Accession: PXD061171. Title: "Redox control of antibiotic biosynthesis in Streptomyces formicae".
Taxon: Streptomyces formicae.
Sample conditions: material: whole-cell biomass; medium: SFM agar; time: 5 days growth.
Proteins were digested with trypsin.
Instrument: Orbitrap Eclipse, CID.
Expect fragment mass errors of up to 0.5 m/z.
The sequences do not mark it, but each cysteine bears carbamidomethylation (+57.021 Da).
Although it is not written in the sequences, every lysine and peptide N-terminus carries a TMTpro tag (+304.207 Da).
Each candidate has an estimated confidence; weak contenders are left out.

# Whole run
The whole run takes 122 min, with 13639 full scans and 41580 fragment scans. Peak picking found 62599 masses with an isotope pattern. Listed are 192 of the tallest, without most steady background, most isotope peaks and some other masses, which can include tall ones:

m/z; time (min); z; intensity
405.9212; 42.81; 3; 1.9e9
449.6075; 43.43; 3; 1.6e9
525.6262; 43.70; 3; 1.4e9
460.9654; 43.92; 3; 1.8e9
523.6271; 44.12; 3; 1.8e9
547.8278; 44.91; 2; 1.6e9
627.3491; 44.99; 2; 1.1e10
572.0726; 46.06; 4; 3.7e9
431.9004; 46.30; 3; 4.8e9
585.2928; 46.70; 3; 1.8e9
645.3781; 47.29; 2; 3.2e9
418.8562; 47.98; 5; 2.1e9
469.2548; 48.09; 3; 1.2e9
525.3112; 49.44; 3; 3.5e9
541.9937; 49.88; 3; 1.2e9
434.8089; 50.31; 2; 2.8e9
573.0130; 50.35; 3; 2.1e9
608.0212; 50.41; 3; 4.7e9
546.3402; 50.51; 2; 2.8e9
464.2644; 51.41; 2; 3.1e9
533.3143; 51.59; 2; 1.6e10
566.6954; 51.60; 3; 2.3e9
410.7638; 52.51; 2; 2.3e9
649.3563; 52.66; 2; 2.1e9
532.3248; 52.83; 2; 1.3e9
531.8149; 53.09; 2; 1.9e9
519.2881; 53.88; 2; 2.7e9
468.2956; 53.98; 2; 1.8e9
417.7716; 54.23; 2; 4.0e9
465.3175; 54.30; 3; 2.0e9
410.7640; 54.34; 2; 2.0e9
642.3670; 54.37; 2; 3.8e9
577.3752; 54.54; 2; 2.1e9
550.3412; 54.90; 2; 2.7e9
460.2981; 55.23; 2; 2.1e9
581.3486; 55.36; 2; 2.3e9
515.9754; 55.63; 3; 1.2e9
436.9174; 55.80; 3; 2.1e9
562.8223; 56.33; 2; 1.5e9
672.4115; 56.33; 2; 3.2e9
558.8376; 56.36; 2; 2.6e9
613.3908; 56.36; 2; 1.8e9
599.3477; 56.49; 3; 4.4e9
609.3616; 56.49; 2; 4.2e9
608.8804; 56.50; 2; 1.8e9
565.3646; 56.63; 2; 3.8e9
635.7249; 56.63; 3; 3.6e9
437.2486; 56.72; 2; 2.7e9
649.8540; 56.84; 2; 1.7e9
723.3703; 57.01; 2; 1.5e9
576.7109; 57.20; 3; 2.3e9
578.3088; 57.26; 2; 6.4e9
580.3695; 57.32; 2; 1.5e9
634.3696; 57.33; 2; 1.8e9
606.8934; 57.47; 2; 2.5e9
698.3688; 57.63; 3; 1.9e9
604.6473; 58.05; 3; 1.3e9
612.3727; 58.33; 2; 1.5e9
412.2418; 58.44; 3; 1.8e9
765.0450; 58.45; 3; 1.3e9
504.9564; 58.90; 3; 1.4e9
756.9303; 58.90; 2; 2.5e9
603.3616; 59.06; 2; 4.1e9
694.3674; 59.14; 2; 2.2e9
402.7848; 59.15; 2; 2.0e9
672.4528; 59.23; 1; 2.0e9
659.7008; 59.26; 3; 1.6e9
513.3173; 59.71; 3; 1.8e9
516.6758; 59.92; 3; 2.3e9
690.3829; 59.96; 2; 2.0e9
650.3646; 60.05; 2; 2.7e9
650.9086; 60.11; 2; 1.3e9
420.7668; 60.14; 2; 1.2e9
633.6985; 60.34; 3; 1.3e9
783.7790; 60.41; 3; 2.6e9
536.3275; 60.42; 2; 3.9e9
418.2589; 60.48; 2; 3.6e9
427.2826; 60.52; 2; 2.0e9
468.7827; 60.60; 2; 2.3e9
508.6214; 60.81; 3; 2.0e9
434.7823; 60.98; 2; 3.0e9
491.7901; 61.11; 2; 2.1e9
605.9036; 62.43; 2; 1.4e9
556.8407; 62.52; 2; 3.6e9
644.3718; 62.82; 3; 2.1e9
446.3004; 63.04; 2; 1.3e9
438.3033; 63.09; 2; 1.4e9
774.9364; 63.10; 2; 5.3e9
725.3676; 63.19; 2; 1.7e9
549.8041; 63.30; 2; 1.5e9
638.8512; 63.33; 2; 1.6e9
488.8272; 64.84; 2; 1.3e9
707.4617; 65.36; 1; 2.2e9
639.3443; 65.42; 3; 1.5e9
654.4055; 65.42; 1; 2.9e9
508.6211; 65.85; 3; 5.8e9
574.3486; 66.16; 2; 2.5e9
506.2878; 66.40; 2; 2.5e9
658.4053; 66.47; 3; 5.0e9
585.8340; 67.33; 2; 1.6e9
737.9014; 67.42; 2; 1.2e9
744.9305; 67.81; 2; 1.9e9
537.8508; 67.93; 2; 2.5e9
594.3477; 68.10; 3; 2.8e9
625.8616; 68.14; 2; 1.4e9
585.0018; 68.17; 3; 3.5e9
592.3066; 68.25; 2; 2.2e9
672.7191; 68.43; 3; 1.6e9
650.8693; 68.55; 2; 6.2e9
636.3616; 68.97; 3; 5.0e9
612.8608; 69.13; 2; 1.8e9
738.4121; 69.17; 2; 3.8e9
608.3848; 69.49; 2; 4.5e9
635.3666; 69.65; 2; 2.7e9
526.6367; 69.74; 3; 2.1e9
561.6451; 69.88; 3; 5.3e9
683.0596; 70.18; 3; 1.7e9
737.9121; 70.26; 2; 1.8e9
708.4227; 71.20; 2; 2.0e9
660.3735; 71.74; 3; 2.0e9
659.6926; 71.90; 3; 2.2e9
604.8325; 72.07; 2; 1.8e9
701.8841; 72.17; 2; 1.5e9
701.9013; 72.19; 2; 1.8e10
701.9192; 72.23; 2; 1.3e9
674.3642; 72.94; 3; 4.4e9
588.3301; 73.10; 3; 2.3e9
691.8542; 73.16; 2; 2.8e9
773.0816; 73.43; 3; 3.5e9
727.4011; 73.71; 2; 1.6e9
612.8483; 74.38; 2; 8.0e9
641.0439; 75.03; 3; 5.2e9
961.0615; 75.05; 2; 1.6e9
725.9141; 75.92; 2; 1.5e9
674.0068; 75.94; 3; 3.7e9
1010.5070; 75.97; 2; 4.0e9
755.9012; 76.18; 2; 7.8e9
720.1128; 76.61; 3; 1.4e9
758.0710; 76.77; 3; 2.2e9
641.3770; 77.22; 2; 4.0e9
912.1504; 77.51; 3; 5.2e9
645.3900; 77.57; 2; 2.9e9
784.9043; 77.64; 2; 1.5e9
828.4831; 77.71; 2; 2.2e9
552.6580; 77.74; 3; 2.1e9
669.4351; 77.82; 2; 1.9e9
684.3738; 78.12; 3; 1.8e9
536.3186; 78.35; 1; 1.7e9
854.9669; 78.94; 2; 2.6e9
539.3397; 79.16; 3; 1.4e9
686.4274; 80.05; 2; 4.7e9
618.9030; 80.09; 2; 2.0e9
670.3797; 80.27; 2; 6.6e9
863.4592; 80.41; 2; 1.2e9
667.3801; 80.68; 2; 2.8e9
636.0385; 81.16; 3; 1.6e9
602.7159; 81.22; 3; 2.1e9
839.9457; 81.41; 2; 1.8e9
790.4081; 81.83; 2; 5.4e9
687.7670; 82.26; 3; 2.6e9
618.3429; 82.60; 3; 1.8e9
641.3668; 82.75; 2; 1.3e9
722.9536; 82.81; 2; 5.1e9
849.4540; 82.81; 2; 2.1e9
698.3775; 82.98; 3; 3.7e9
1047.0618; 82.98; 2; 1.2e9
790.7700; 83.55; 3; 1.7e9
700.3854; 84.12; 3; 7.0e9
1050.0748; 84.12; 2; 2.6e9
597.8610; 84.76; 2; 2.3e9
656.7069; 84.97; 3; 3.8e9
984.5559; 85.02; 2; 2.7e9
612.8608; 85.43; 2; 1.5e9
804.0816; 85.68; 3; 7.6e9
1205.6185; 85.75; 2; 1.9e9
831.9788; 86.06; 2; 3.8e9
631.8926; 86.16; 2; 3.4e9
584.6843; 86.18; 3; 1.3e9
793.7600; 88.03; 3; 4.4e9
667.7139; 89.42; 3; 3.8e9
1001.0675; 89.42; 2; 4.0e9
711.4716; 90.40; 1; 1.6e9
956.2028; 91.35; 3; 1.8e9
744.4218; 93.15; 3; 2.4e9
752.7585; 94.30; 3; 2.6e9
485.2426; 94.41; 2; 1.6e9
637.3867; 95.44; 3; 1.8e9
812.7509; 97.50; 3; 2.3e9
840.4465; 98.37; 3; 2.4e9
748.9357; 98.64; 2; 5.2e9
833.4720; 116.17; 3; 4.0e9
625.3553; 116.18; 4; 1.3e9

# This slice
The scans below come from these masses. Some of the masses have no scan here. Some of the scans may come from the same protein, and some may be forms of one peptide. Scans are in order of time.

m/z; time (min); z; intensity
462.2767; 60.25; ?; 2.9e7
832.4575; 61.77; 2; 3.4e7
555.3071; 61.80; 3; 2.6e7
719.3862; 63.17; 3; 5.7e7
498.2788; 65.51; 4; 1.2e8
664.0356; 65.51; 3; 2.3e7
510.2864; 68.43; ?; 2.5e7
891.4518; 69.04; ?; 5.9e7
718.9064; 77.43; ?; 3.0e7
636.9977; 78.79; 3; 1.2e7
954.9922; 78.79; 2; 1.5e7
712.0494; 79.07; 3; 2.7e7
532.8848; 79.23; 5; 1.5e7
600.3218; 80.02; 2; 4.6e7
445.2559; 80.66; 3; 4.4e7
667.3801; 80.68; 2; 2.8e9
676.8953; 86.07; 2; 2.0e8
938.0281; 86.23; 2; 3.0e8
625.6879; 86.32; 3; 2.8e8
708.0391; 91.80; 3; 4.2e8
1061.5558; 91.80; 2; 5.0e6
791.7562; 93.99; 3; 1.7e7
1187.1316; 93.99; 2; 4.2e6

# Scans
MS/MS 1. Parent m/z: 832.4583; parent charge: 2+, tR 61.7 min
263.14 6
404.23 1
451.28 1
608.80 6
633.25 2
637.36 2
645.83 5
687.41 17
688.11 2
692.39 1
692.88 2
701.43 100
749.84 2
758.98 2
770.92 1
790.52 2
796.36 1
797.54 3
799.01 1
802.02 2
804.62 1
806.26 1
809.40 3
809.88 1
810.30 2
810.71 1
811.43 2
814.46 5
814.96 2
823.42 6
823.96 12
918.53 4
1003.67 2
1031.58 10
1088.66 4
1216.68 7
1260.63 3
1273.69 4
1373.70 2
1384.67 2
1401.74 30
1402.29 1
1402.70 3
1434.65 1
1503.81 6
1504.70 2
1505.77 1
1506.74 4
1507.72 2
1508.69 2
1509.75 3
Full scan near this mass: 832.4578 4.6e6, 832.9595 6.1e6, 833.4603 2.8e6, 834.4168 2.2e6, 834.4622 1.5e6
Top hit: VRTEQIGQGQPF
Confidence: confident
Source protein: Catalyzes the cleavage of p-aminobenzoyl-glutamate to p-aminobenzoate and glutamate, subunit A (KY5_0868, A0A291Q315)
Fragment assignments:
701.43	b10²⁺
1401.74	b10
1031.58	b6
1216.68	b8
263.14	y2
608.80	b8²⁺
823.42	precursor-H2O²⁺
1273.69	b9
1088.66	b7
918.53	b5
1260.63	y11
1373.70	a10
637.36	b9²⁺
790.52	b4
404.23	b1

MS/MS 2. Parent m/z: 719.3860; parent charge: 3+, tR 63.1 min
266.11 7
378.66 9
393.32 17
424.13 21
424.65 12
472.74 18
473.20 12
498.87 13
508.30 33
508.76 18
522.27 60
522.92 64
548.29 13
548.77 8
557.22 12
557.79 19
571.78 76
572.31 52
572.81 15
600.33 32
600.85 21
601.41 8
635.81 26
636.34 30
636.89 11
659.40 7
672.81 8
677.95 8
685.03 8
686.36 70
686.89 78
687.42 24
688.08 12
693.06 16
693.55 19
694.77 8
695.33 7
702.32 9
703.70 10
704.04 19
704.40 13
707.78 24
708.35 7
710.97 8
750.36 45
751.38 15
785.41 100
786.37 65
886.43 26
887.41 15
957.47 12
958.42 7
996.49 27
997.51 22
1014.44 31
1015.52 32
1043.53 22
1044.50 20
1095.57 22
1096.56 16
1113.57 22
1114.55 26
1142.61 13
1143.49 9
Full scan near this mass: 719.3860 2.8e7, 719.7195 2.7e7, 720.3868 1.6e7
Top hit: GIDCPPVVGATPSVQAGAR
Confidence: probable
Source protein: Catalyzes the cleavage of p-aminobenzoyl-glutamate to p-aminobenzoate and glutamate, subunit A (KY5_0868, A0A291Q315)
Fragment assignments:
785.41	y8
571.78	b8²⁺
686.36	b11²⁺
786.37	y8 iso1
522.27	b7²⁺
572.31	b3-H2O
750.36	b4
1015.52	a7
600.33	b9²⁺
1014.44	y11
636.34	b10²⁺
996.49	y11-H2O
886.43	y9
1114.55	a8
1043.53	b7
1095.57	y12-H2O
997.51	y11-H2O iso1
1113.57	y12
557.79	y12²⁺
704.04	y15²⁺
393.32	y8²⁺
1096.56	y12-H2O iso1
887.41	y9 iso1
751.38	b4 iso1
548.29	y12-H2O²⁺
498.87	y11-H2O²⁺
1142.61	b8
957.47	y10
1143.49	b8 iso1
958.42	y10 iso1

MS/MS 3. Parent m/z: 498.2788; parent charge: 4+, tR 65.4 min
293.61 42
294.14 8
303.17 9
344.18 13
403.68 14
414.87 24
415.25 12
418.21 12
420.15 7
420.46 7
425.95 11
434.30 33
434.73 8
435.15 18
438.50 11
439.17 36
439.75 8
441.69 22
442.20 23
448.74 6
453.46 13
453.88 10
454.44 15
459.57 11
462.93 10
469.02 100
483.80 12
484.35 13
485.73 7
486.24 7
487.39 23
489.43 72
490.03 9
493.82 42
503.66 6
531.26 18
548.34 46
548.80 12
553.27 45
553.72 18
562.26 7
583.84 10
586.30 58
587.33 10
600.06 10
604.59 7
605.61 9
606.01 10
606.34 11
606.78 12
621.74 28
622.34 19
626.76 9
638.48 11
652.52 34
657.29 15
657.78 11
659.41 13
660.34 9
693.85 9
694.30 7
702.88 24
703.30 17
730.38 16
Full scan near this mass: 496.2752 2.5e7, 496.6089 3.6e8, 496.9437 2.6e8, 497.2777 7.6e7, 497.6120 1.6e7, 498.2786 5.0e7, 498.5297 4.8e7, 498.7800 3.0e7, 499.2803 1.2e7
Top hit: LLQAHVEAHTPWGAR
Confidence: confident
Source protein: Catalyzes the cleavage of p-aminobenzoyl-glutamate to p-aminobenzoate and glutamate, subunit A (KY5_0868, A0A291Q315)
Fragment assignments:
469.02	b10³⁺
489.43	y4
586.30	y5
548.34	b7²⁺
493.82	precursor-H2O⁴⁺
652.52	b9²⁺
434.30	b5²⁺
702.88	b10²⁺
531.26	b2
730.38	b4 or y13²⁺
659.41	b3
418.21	b1
587.33	y5 iso1
583.84	b8²⁺
303.17	y3
562.26	y10²⁺
503.66	y9-H2O²⁺

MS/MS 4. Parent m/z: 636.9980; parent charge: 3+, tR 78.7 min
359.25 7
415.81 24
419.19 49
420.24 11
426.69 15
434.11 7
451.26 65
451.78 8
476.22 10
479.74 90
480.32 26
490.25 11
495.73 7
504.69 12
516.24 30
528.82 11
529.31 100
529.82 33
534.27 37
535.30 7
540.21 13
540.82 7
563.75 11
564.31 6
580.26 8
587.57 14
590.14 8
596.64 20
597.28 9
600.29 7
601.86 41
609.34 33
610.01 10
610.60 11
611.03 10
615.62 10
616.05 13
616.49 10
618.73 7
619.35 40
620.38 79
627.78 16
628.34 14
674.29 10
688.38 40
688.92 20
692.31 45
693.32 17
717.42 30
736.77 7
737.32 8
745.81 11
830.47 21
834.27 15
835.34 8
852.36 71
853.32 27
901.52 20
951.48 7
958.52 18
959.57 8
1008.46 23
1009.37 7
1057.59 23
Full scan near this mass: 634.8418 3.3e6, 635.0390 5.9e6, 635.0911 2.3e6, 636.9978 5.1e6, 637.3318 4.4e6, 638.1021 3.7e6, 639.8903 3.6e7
Top hit: DTPVLAGVCGTDPFR
Confidence: confident
Source protein: TIM-barrel signal transduction protein (KY5_0241c, A0A291Q0J3)
Fragment assignments:
529.31	b8²⁺
479.74	b7²⁺
852.36	y7
419.19	y3
692.31	y6
688.38	b11²⁺
534.27	y4
609.34	b9²⁺
717.42	b4
853.32	y7 iso1
1008.46	y9
1057.59	b8
830.47	b5
596.64	y11²⁺
901.52	b6
958.52	b7
693.32	y6 iso1
426.69	y7²⁺
540.21	y10²⁺
504.69	y9²⁺
745.81	b12²⁺ or y14²⁺
674.29	y6-H2O
476.22	y8²⁺
959.57	b7 iso1
495.73	y9-H2O²⁺
1009.37	y9 iso1
535.30	y4 iso1
951.48	y8
359.25	b4²⁺

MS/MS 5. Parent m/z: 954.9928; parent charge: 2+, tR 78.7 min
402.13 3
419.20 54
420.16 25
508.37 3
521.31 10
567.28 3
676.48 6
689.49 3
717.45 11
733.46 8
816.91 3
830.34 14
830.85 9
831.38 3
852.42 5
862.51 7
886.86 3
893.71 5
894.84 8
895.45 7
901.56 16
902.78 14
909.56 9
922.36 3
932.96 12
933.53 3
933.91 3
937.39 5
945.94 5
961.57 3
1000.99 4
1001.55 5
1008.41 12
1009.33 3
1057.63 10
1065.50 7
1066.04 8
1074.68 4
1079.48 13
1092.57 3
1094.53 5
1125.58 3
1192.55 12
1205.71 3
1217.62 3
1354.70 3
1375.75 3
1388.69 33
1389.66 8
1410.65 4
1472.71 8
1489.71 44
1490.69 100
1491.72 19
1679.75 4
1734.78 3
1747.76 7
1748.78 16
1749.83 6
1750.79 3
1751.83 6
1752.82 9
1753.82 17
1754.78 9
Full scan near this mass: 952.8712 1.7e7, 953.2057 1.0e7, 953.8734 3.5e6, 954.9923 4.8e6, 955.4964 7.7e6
The same neutral mass as scan 4, at another charge and at about the same time. Recurring here: scan 4's b4, b5, b6, b8, y3, y7 and y9.
Top hit: DTPVLAGVCGTDPFR
Confidence: confident
Source protein: TIM-barrel signal transduction protein (KY5_0241c, A0A291Q0J3)
Fragment assignments:
1490.69	b12
419.20	y3
1489.71	y14
1388.69	y13
1491.72	b12 iso1
901.56	b6
830.34	b5
1079.48	y10
1192.55	y11
1008.41	y9
717.45	b4
521.31	b2
1057.63	b8
1389.66	y13 iso1
945.94	precursor-H2O²⁺
852.42	y7
1375.75	b11
402.13	y3-NH3
689.49	a4
1217.62	b9
1009.33	y9 iso1
933.53	y8-H2O
1734.78	b14

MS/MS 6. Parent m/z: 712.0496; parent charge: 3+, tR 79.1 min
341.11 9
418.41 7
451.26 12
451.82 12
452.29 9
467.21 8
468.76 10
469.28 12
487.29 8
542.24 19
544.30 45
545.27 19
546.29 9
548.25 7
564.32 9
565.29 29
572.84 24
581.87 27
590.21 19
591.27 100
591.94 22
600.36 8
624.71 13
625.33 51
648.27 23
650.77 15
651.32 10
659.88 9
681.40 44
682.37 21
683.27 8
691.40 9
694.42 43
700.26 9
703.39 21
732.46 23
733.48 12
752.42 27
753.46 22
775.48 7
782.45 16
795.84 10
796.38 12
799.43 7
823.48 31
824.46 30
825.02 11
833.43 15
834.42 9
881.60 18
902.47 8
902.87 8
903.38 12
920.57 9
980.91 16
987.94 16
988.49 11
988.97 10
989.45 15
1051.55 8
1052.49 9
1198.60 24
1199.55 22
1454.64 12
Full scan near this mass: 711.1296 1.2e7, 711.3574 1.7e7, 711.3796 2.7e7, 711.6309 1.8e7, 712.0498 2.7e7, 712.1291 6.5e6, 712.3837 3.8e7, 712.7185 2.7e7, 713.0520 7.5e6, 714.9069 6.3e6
Top hit: LAGWTSYDIAAHGLAQR
Confidence: confident
Source protein: Putative membrane protein (KY5_2179c, A0A291Q6T7)
Fragment assignments:
591.27	b8-H2O²⁺
544.30	y5
681.40	y6
823.48	y8 or y15²⁺
752.42	y7
1198.60	b8
732.46	b4
1199.55	b8 iso1
682.37	y6 iso1
545.27	y5 iso1
833.43	b5
733.48	b4 iso1
468.76	y9²⁺
795.84	b12²⁺
651.32	y12²⁺
834.42	b5 iso1
920.57	b6
902.47	b6-H2O
1051.55	y10
487.29	y4
418.41	b1

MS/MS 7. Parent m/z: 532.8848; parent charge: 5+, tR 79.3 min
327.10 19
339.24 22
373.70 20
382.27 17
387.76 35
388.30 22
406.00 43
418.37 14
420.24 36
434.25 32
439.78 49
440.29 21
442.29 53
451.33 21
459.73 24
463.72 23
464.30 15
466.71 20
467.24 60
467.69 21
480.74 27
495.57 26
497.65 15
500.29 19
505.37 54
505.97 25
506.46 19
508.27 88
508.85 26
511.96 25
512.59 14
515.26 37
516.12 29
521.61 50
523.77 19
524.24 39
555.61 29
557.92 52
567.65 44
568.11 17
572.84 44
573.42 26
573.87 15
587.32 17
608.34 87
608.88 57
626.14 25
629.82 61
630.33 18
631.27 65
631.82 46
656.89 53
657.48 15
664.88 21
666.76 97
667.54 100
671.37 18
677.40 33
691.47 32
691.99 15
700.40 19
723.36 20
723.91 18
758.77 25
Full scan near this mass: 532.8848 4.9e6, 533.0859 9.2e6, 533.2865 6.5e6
Top hit: HFGQWWDALAEHGVDRK
Confidence: confident
Source protein: Xaa-Pro dipeptidyl-peptidase C-terminal domain-containing protein (KY5_7108, A0A291QKT7)
Fragment assignments:
666.76	b8²⁺
608.34	y8²⁺
629.82	y13³⁺
442.29	b1
387.76	b4²⁺
451.33	y1
664.88	y9²⁺
723.36	b9²⁺
700.40	y10²⁺

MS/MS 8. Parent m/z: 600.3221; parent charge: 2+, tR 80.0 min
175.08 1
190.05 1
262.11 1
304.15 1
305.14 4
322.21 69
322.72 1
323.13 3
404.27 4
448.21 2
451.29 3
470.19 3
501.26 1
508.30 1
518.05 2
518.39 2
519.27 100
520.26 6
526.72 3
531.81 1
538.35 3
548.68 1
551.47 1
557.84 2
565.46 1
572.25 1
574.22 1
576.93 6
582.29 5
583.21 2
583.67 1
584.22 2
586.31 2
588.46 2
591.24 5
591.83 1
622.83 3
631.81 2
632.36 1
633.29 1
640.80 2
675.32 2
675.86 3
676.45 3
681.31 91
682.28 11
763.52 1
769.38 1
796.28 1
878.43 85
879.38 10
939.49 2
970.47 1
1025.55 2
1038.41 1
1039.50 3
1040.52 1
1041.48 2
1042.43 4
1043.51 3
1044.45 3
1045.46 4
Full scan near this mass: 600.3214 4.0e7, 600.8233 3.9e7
Top hit: VDPFDFR
Confidence: confident
Source protein: Xaa-Pro dipeptidyl-peptidase C-terminal domain-containing protein (KY5_7108, A0A291QKT7)
Fragment assignments:
519.27	b2
681.31	y5
878.43	b5
322.21	y2
682.28	y5 iso1
879.38	b5 iso1
520.26	b2 iso1
591.24	precursor-H2O²⁺
305.14	y2-NH3
404.27	b1
588.46	a3

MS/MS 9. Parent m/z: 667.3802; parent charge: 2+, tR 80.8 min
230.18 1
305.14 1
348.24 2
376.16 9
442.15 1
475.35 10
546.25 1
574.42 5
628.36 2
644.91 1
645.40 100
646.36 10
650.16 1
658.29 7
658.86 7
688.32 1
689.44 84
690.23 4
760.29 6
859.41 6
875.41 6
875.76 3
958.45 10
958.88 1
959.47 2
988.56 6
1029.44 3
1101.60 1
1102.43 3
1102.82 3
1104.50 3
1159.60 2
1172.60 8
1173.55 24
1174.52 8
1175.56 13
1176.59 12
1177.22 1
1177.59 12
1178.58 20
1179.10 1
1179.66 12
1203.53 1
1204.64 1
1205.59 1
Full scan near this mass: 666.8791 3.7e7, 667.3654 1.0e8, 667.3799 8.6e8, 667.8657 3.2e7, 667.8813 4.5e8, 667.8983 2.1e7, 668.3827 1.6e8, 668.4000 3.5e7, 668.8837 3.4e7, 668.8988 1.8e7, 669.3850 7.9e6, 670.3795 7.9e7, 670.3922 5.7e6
Top hit: AVVDWLNGR
Confidence: confident
Source protein: Xaa-Pro dipeptidyl-peptidase C-terminal domain-containing protein (KY5_7108, A0A291QKT7)
Fragment assignments:
645.40	y5
689.44	b4
646.36	y5 iso1
475.35	b2
958.45	y8
376.16	b1
658.29	precursor-H2O²⁺
859.41	y7
988.56	b6
875.41	b5
760.29	y6
574.42	b3
1102.43	b7
1159.60	b8

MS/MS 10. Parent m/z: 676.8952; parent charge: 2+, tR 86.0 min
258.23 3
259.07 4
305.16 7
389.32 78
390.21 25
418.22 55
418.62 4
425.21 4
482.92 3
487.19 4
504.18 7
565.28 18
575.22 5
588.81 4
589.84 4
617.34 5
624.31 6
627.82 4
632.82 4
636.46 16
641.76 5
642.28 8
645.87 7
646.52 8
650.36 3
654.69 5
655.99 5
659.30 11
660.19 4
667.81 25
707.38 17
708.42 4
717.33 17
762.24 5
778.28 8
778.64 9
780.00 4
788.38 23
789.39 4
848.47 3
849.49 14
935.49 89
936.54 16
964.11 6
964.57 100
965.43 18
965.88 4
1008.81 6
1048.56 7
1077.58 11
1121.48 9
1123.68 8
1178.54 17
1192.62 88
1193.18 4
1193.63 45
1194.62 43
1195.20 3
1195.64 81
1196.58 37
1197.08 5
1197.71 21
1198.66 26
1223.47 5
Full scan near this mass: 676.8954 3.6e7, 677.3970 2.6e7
Top hit: LFAAAADLTR
Confidence: confident
Source protein: Putative membrane protein (KY5_2179c, A0A291Q6T7)
Fragment assignments:
964.57	b7
935.49	y9
389.32	y3
418.22	b1
667.81	precursor-H2O²⁺
788.38	y8
965.43	b7 iso1
565.28	b2
1178.54	b9
707.38	b4
717.33	y7
936.54	y9 iso1
636.46	b3
849.49	b6
1077.58	b8
504.18	y4
575.22	y5
487.19	y4-NH3
708.42	b4 iso1
789.39	y8 iso1
259.07	y2-NH3

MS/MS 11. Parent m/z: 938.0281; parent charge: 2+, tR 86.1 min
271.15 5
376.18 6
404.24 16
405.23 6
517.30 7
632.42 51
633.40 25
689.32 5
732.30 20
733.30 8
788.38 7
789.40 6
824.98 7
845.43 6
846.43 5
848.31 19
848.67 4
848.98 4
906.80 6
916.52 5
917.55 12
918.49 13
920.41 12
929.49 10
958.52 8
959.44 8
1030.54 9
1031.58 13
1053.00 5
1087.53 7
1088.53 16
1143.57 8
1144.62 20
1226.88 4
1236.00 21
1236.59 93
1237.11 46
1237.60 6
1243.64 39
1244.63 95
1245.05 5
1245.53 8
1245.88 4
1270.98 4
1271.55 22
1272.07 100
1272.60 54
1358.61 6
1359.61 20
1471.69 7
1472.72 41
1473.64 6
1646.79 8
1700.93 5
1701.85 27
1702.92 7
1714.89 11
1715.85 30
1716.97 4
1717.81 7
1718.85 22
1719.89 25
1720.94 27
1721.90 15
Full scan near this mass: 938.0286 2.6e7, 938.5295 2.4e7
Top hit: VLDGVELIGGGTVADR
Confidence: confident
Source protein: Catalyzes the cleavage of p-aminobenzoyl-glutamate to p-aminobenzoate and glutamate, subunit A (KY5_0868, A0A291Q315)
Fragment assignments:
632.42	b3
1243.64	y13
633.40	b3 iso1
732.30	y8
404.24	b1
917.55	b6
1030.54	b7
733.30	y8 iso1
1143.57	b8
958.52	y10
1471.69	y15
1087.53	y11
517.30	b2
788.38	b5
376.18	a1
405.23	b1 iso1
845.43	y9
1358.61	y14
1700.93	b15
689.32	b4

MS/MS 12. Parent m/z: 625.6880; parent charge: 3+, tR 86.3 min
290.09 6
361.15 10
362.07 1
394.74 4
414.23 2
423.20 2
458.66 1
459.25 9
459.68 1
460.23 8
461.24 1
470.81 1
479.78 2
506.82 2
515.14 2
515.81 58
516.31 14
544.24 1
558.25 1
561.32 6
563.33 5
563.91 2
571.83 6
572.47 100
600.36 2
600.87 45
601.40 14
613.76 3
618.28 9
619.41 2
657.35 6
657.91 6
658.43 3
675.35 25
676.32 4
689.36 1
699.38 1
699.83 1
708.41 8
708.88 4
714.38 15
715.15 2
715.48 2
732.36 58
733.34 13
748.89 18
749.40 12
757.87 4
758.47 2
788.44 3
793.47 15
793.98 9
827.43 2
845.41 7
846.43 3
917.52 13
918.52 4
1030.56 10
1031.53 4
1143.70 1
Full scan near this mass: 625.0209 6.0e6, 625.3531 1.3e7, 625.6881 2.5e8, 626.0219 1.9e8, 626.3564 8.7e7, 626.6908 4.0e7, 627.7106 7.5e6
Same neutral mass as scan 11, in a different charge state and at about the same time. Recurring here: that scan's b5, b6, b7, b8, y8 and y9.
Top hit: VLDGVELIGGGTVADR
Confidence: confident
Source protein: Catalyzes the cleavage of p-aminobenzoyl-glutamate to p-aminobenzoate and glutamate, subunit A (KY5_0868, A0A291Q315)
Fragment assignments:
572.47	b8²⁺
515.81	b7²⁺
732.36	y8
600.87	b9²⁺
675.35	y7
748.89	b13-H2O²⁺
793.47	b14²⁺
917.52	b6
733.34	y8 iso1
361.15	y3
1030.56	b7
618.28	y6
459.25	b6²⁺
708.41	b12²⁺
460.23	y4
845.41	y9
657.35	y7-H2O
657.91	b11²⁺
290.09	y2
561.32	y5
563.33	b8-H2O²⁺
676.32	y7 iso1
757.87	b13²⁺
1031.53	b7 iso1
394.74	b5²⁺
918.52	b6 iso1
788.44	b5
846.43	y9 iso1
479.78	y10²⁺
619.41	y6 iso1
1143.70	b8
461.24	y4 iso1
362.07	y3 iso1

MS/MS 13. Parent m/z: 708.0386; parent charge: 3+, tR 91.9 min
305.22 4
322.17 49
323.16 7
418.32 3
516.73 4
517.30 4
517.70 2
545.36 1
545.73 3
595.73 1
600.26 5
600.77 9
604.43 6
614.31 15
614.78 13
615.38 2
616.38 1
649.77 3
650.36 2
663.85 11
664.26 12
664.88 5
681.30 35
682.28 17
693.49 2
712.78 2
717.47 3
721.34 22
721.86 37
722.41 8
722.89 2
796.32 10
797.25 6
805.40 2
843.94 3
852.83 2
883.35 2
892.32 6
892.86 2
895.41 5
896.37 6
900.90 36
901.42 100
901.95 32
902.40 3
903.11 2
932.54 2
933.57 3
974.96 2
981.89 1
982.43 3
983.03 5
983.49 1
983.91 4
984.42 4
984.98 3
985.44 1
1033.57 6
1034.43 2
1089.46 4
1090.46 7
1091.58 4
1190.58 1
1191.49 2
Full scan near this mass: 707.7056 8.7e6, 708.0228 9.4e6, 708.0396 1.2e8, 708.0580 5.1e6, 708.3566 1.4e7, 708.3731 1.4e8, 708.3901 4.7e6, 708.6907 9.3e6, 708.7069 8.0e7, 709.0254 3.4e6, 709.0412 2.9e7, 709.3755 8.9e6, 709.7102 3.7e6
Top hit: IWLSQTGHVDPFDFR
Confidence: confident
Source protein: Xaa-Pro dipeptidyl-peptidase C-terminal domain-containing protein (KY5_7108, A0A291QKT7)
Fragment assignments:
901.42	b13²⁺
322.17	y2
721.86	b10²⁺
681.30	y5
682.28	y5 iso1
614.31	b8²⁺
663.85	b9²⁺
796.32	y6
1090.46	b7
797.25	y6 iso1
604.43	b2
1033.57	b6
895.41	y7
1091.58	b7 iso1
305.22	y2-NH3
516.73	y8²⁺
1089.46	y9
418.32	b1
717.47	b3
1034.43	b6 iso1
932.54	b5
1190.58	y10

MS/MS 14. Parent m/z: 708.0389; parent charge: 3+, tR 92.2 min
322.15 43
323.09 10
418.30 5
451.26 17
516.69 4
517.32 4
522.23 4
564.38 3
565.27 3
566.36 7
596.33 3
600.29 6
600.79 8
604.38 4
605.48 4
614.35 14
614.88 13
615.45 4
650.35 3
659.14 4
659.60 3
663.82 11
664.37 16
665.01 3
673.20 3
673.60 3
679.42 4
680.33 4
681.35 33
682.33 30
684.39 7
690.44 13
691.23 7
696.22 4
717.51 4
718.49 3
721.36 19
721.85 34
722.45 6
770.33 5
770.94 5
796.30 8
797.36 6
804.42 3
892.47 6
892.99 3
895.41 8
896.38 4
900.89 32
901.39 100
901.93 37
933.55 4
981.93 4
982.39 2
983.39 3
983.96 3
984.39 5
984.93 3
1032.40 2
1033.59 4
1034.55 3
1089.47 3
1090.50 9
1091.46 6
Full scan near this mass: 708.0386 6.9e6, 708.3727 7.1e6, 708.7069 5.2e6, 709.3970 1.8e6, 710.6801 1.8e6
Same precursor as scan 13 and at about the same time. Shared peaks include that scan's b10²⁺, b13²⁺, y2, y5, y6, y7, y8²⁺ and y9.
Top hit: IWLSQTGHVDPFDFR
Confidence: confident
Source protein: Xaa-Pro dipeptidyl-peptidase C-terminal domain-containing protein (KY5_7108, A0A291QKT7)
Fragment assignments:
901.39	b13²⁺
322.15	y2
721.85	b10²⁺
681.35	y5
614.35	b8²⁺
663.82	b9²⁺
1090.50	b7
796.30	y6
895.41	y7
1091.46	b7 iso1
418.30	b1
516.69	y8²⁺
717.51	b3
1033.59	b6
896.38	y7 iso1
604.38	b2
1089.47	y9
804.42	b4
1034.55	b6 iso1
1032.40	y8

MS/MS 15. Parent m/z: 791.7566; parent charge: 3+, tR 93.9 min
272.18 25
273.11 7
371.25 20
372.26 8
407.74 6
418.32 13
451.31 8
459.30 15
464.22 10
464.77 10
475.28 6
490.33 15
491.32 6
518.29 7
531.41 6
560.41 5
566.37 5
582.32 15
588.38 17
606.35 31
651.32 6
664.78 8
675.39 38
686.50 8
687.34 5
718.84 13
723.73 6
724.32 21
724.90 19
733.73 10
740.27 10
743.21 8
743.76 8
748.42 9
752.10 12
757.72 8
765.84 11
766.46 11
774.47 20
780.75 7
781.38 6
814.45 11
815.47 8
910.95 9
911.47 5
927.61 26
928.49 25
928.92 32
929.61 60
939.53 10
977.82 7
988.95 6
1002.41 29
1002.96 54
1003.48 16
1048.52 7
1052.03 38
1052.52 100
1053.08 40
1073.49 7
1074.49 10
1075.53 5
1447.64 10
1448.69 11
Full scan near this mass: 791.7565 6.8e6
Top hit: GQPVQLPLYYDNYFVPR
Confidence: probable
Source protein: Xaa-Pro dipeptidyl-peptidase C-terminal domain-containing protein (KY5_7108, A0A291QKT7)
Fragment assignments:
1052.03	b15²⁺
675.39	y10²⁺
928.92	b13²⁺
1002.41	b14²⁺
927.61	b6
272.18	y2
724.32	y11²⁺
371.25	y3
490.33	b2
814.45	b5
686.50	b4
1073.49	y8
518.29	y4
491.32	b2 iso1
560.41	b8-H2O²⁺

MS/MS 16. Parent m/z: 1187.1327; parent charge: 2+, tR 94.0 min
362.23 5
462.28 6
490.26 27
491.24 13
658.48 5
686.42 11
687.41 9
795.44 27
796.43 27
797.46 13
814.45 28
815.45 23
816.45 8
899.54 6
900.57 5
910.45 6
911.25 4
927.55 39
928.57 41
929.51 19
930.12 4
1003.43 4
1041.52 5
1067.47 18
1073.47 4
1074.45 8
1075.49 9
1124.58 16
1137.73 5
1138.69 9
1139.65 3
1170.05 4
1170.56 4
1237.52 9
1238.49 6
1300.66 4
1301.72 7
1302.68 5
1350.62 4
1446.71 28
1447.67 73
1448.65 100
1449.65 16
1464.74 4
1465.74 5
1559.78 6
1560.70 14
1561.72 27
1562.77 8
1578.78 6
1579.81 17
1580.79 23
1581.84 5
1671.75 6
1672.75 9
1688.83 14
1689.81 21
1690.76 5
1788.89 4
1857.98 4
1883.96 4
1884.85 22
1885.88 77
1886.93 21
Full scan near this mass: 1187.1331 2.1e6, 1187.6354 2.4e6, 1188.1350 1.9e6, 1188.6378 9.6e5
Same neutral mass as scan 15, at another charge and at about the same time. The peaks in common include that scan's b2, b4, b5, b6 and y8.
Top hit: GQPVQLPLYYDNYFVPR
Confidence: confident
Source protein: Xaa-Pro dipeptidyl-peptidase C-terminal domain-containing protein (KY5_7108, A0A291QKT7)
Fragment assignments:
927.55	b6
814.45	b5
1446.71	y11
490.26	b2
796.43	b5-H2O
1561.72	b11-NH3
795.44	y6
686.42	b4
1562.77	b11-NH3 iso1
899.54	a6
1559.78	y12
462.28	a2
1578.78	b11
658.48	a4
1137.73	b8
362.23	b1
1300.66	b9
1073.47	y8
1883.96	y15

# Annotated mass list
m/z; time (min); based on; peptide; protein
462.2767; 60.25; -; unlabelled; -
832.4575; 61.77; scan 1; VRTEQIGQGQPF; Catalyzes the cleavage of p-aminobenzoyl-glutamate to p-aminobenzoate and glutamate, subunit A (A0A291Q315)
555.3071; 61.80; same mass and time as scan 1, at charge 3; VRTEQIGQGQPF; Catalyzes the cleavage of p-aminobenzoyl-glutamate to p-aminobenzoate and glutamate, subunit A (A0A291Q315)
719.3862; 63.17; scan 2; GIDCPPVVGATPSVQAGAR; Catalyzes the cleavage of p-aminobenzoyl-glutamate to p-aminobenzoate and glutamate, subunit A (A0A291Q315)
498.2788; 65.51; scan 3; LLQAHVEAHTPWGAR; Catalyzes the cleavage of p-aminobenzoyl-glutamate to p-aminobenzoate and glutamate, subunit A (A0A291Q315)
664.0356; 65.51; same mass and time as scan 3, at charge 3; LLQAHVEAHTPWGAR; Catalyzes the cleavage of p-aminobenzoyl-glutamate to p-aminobenzoate and glutamate, subunit A (A0A291Q315)
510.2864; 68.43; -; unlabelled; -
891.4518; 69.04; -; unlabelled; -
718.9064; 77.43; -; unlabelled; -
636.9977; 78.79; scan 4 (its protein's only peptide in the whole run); DTPVLAGVCGTDPFR; TIM-barrel signal transduction protein (A0A291Q0J3) (rests on one peptide)
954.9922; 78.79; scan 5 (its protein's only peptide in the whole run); DTPVLAGVCGTDPFR; TIM-barrel signal transduction protein (A0A291Q0J3) (rests on one peptide)
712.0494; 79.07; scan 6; LAGWTSYDIAAHGLAQR; Putative membrane protein (A0A291Q6T7)
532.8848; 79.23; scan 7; HFGQWWDALAEHGVDRK; Xaa-Pro dipeptidyl-peptidase C-terminal domain-containing protein (A0A291QKT7)
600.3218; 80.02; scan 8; VDPFDFR; Xaa-Pro dipeptidyl-peptidase C-terminal domain-containing protein (A0A291QKT7)
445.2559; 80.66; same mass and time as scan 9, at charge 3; AVVDWLNGR; Xaa-Pro dipeptidyl-peptidase C-terminal domain-containing protein (A0A291QKT7)
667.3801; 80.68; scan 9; AVVDWLNGR; Xaa-Pro dipeptidyl-peptidase C-terminal domain-containing protein (A0A291QKT7)
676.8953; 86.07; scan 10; LFAAAADLTR; Putative membrane protein (A0A291Q6T7)
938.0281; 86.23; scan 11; VLDGVELIGGGTVADR; Catalyzes the cleavage of p-aminobenzoyl-glutamate to p-aminobenzoate and glutamate, subunit A (A0A291Q315)
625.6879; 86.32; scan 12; VLDGVELIGGGTVADR; Catalyzes the cleavage of p-aminobenzoyl-glutamate to p-aminobenzoate and glutamate, subunit A (A0A291Q315)
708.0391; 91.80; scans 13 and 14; IWLSQTGHVDPFDFR; Xaa-Pro dipeptidyl-peptidase C-terminal domain-containing protein (A0A291QKT7)
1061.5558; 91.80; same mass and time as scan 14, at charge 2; IWLSQTGHVDPFDFR; Xaa-Pro dipeptidyl-peptidase C-terminal domain-containing protein (A0A291QKT7)
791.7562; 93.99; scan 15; GQPVQLPLYYDNYFVPR; Xaa-Pro dipeptidyl-peptidase C-terminal domain-containing protein (A0A291QKT7)
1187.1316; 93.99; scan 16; GQPVQLPLYYDNYFVPR; Xaa-Pro dipeptidyl-peptidase C-terminal domain-containing protein (A0A291QKT7)

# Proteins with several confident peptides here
- Scans 1, 2, 3, 11 and 12: 4 peptides of Catalyzes the cleavage of p-aminobenzoyl-glutamate to p-aminobenzoate and glutamate, subunit A (KY5_0868, A0A291Q315). These scans cover residues 272-287, 298-316 and 335-361 of its 451 residues.
- Scans 6 and 10: 2 peptides of Putative membrane protein (KY5_2179c, A0A291Q6T7). These scans cover residues 239-265 of its 481 residues.
- Scans 7, 8, 9, 13, 14, 15 and 16: 5 peptides of Xaa-Pro dipeptidyl-peptidase C-terminal domain-containing protein (KY5_7108, A0A291QKT7). These scans cover residues 129-145, 177-185 and 326-357 of its 667 residues.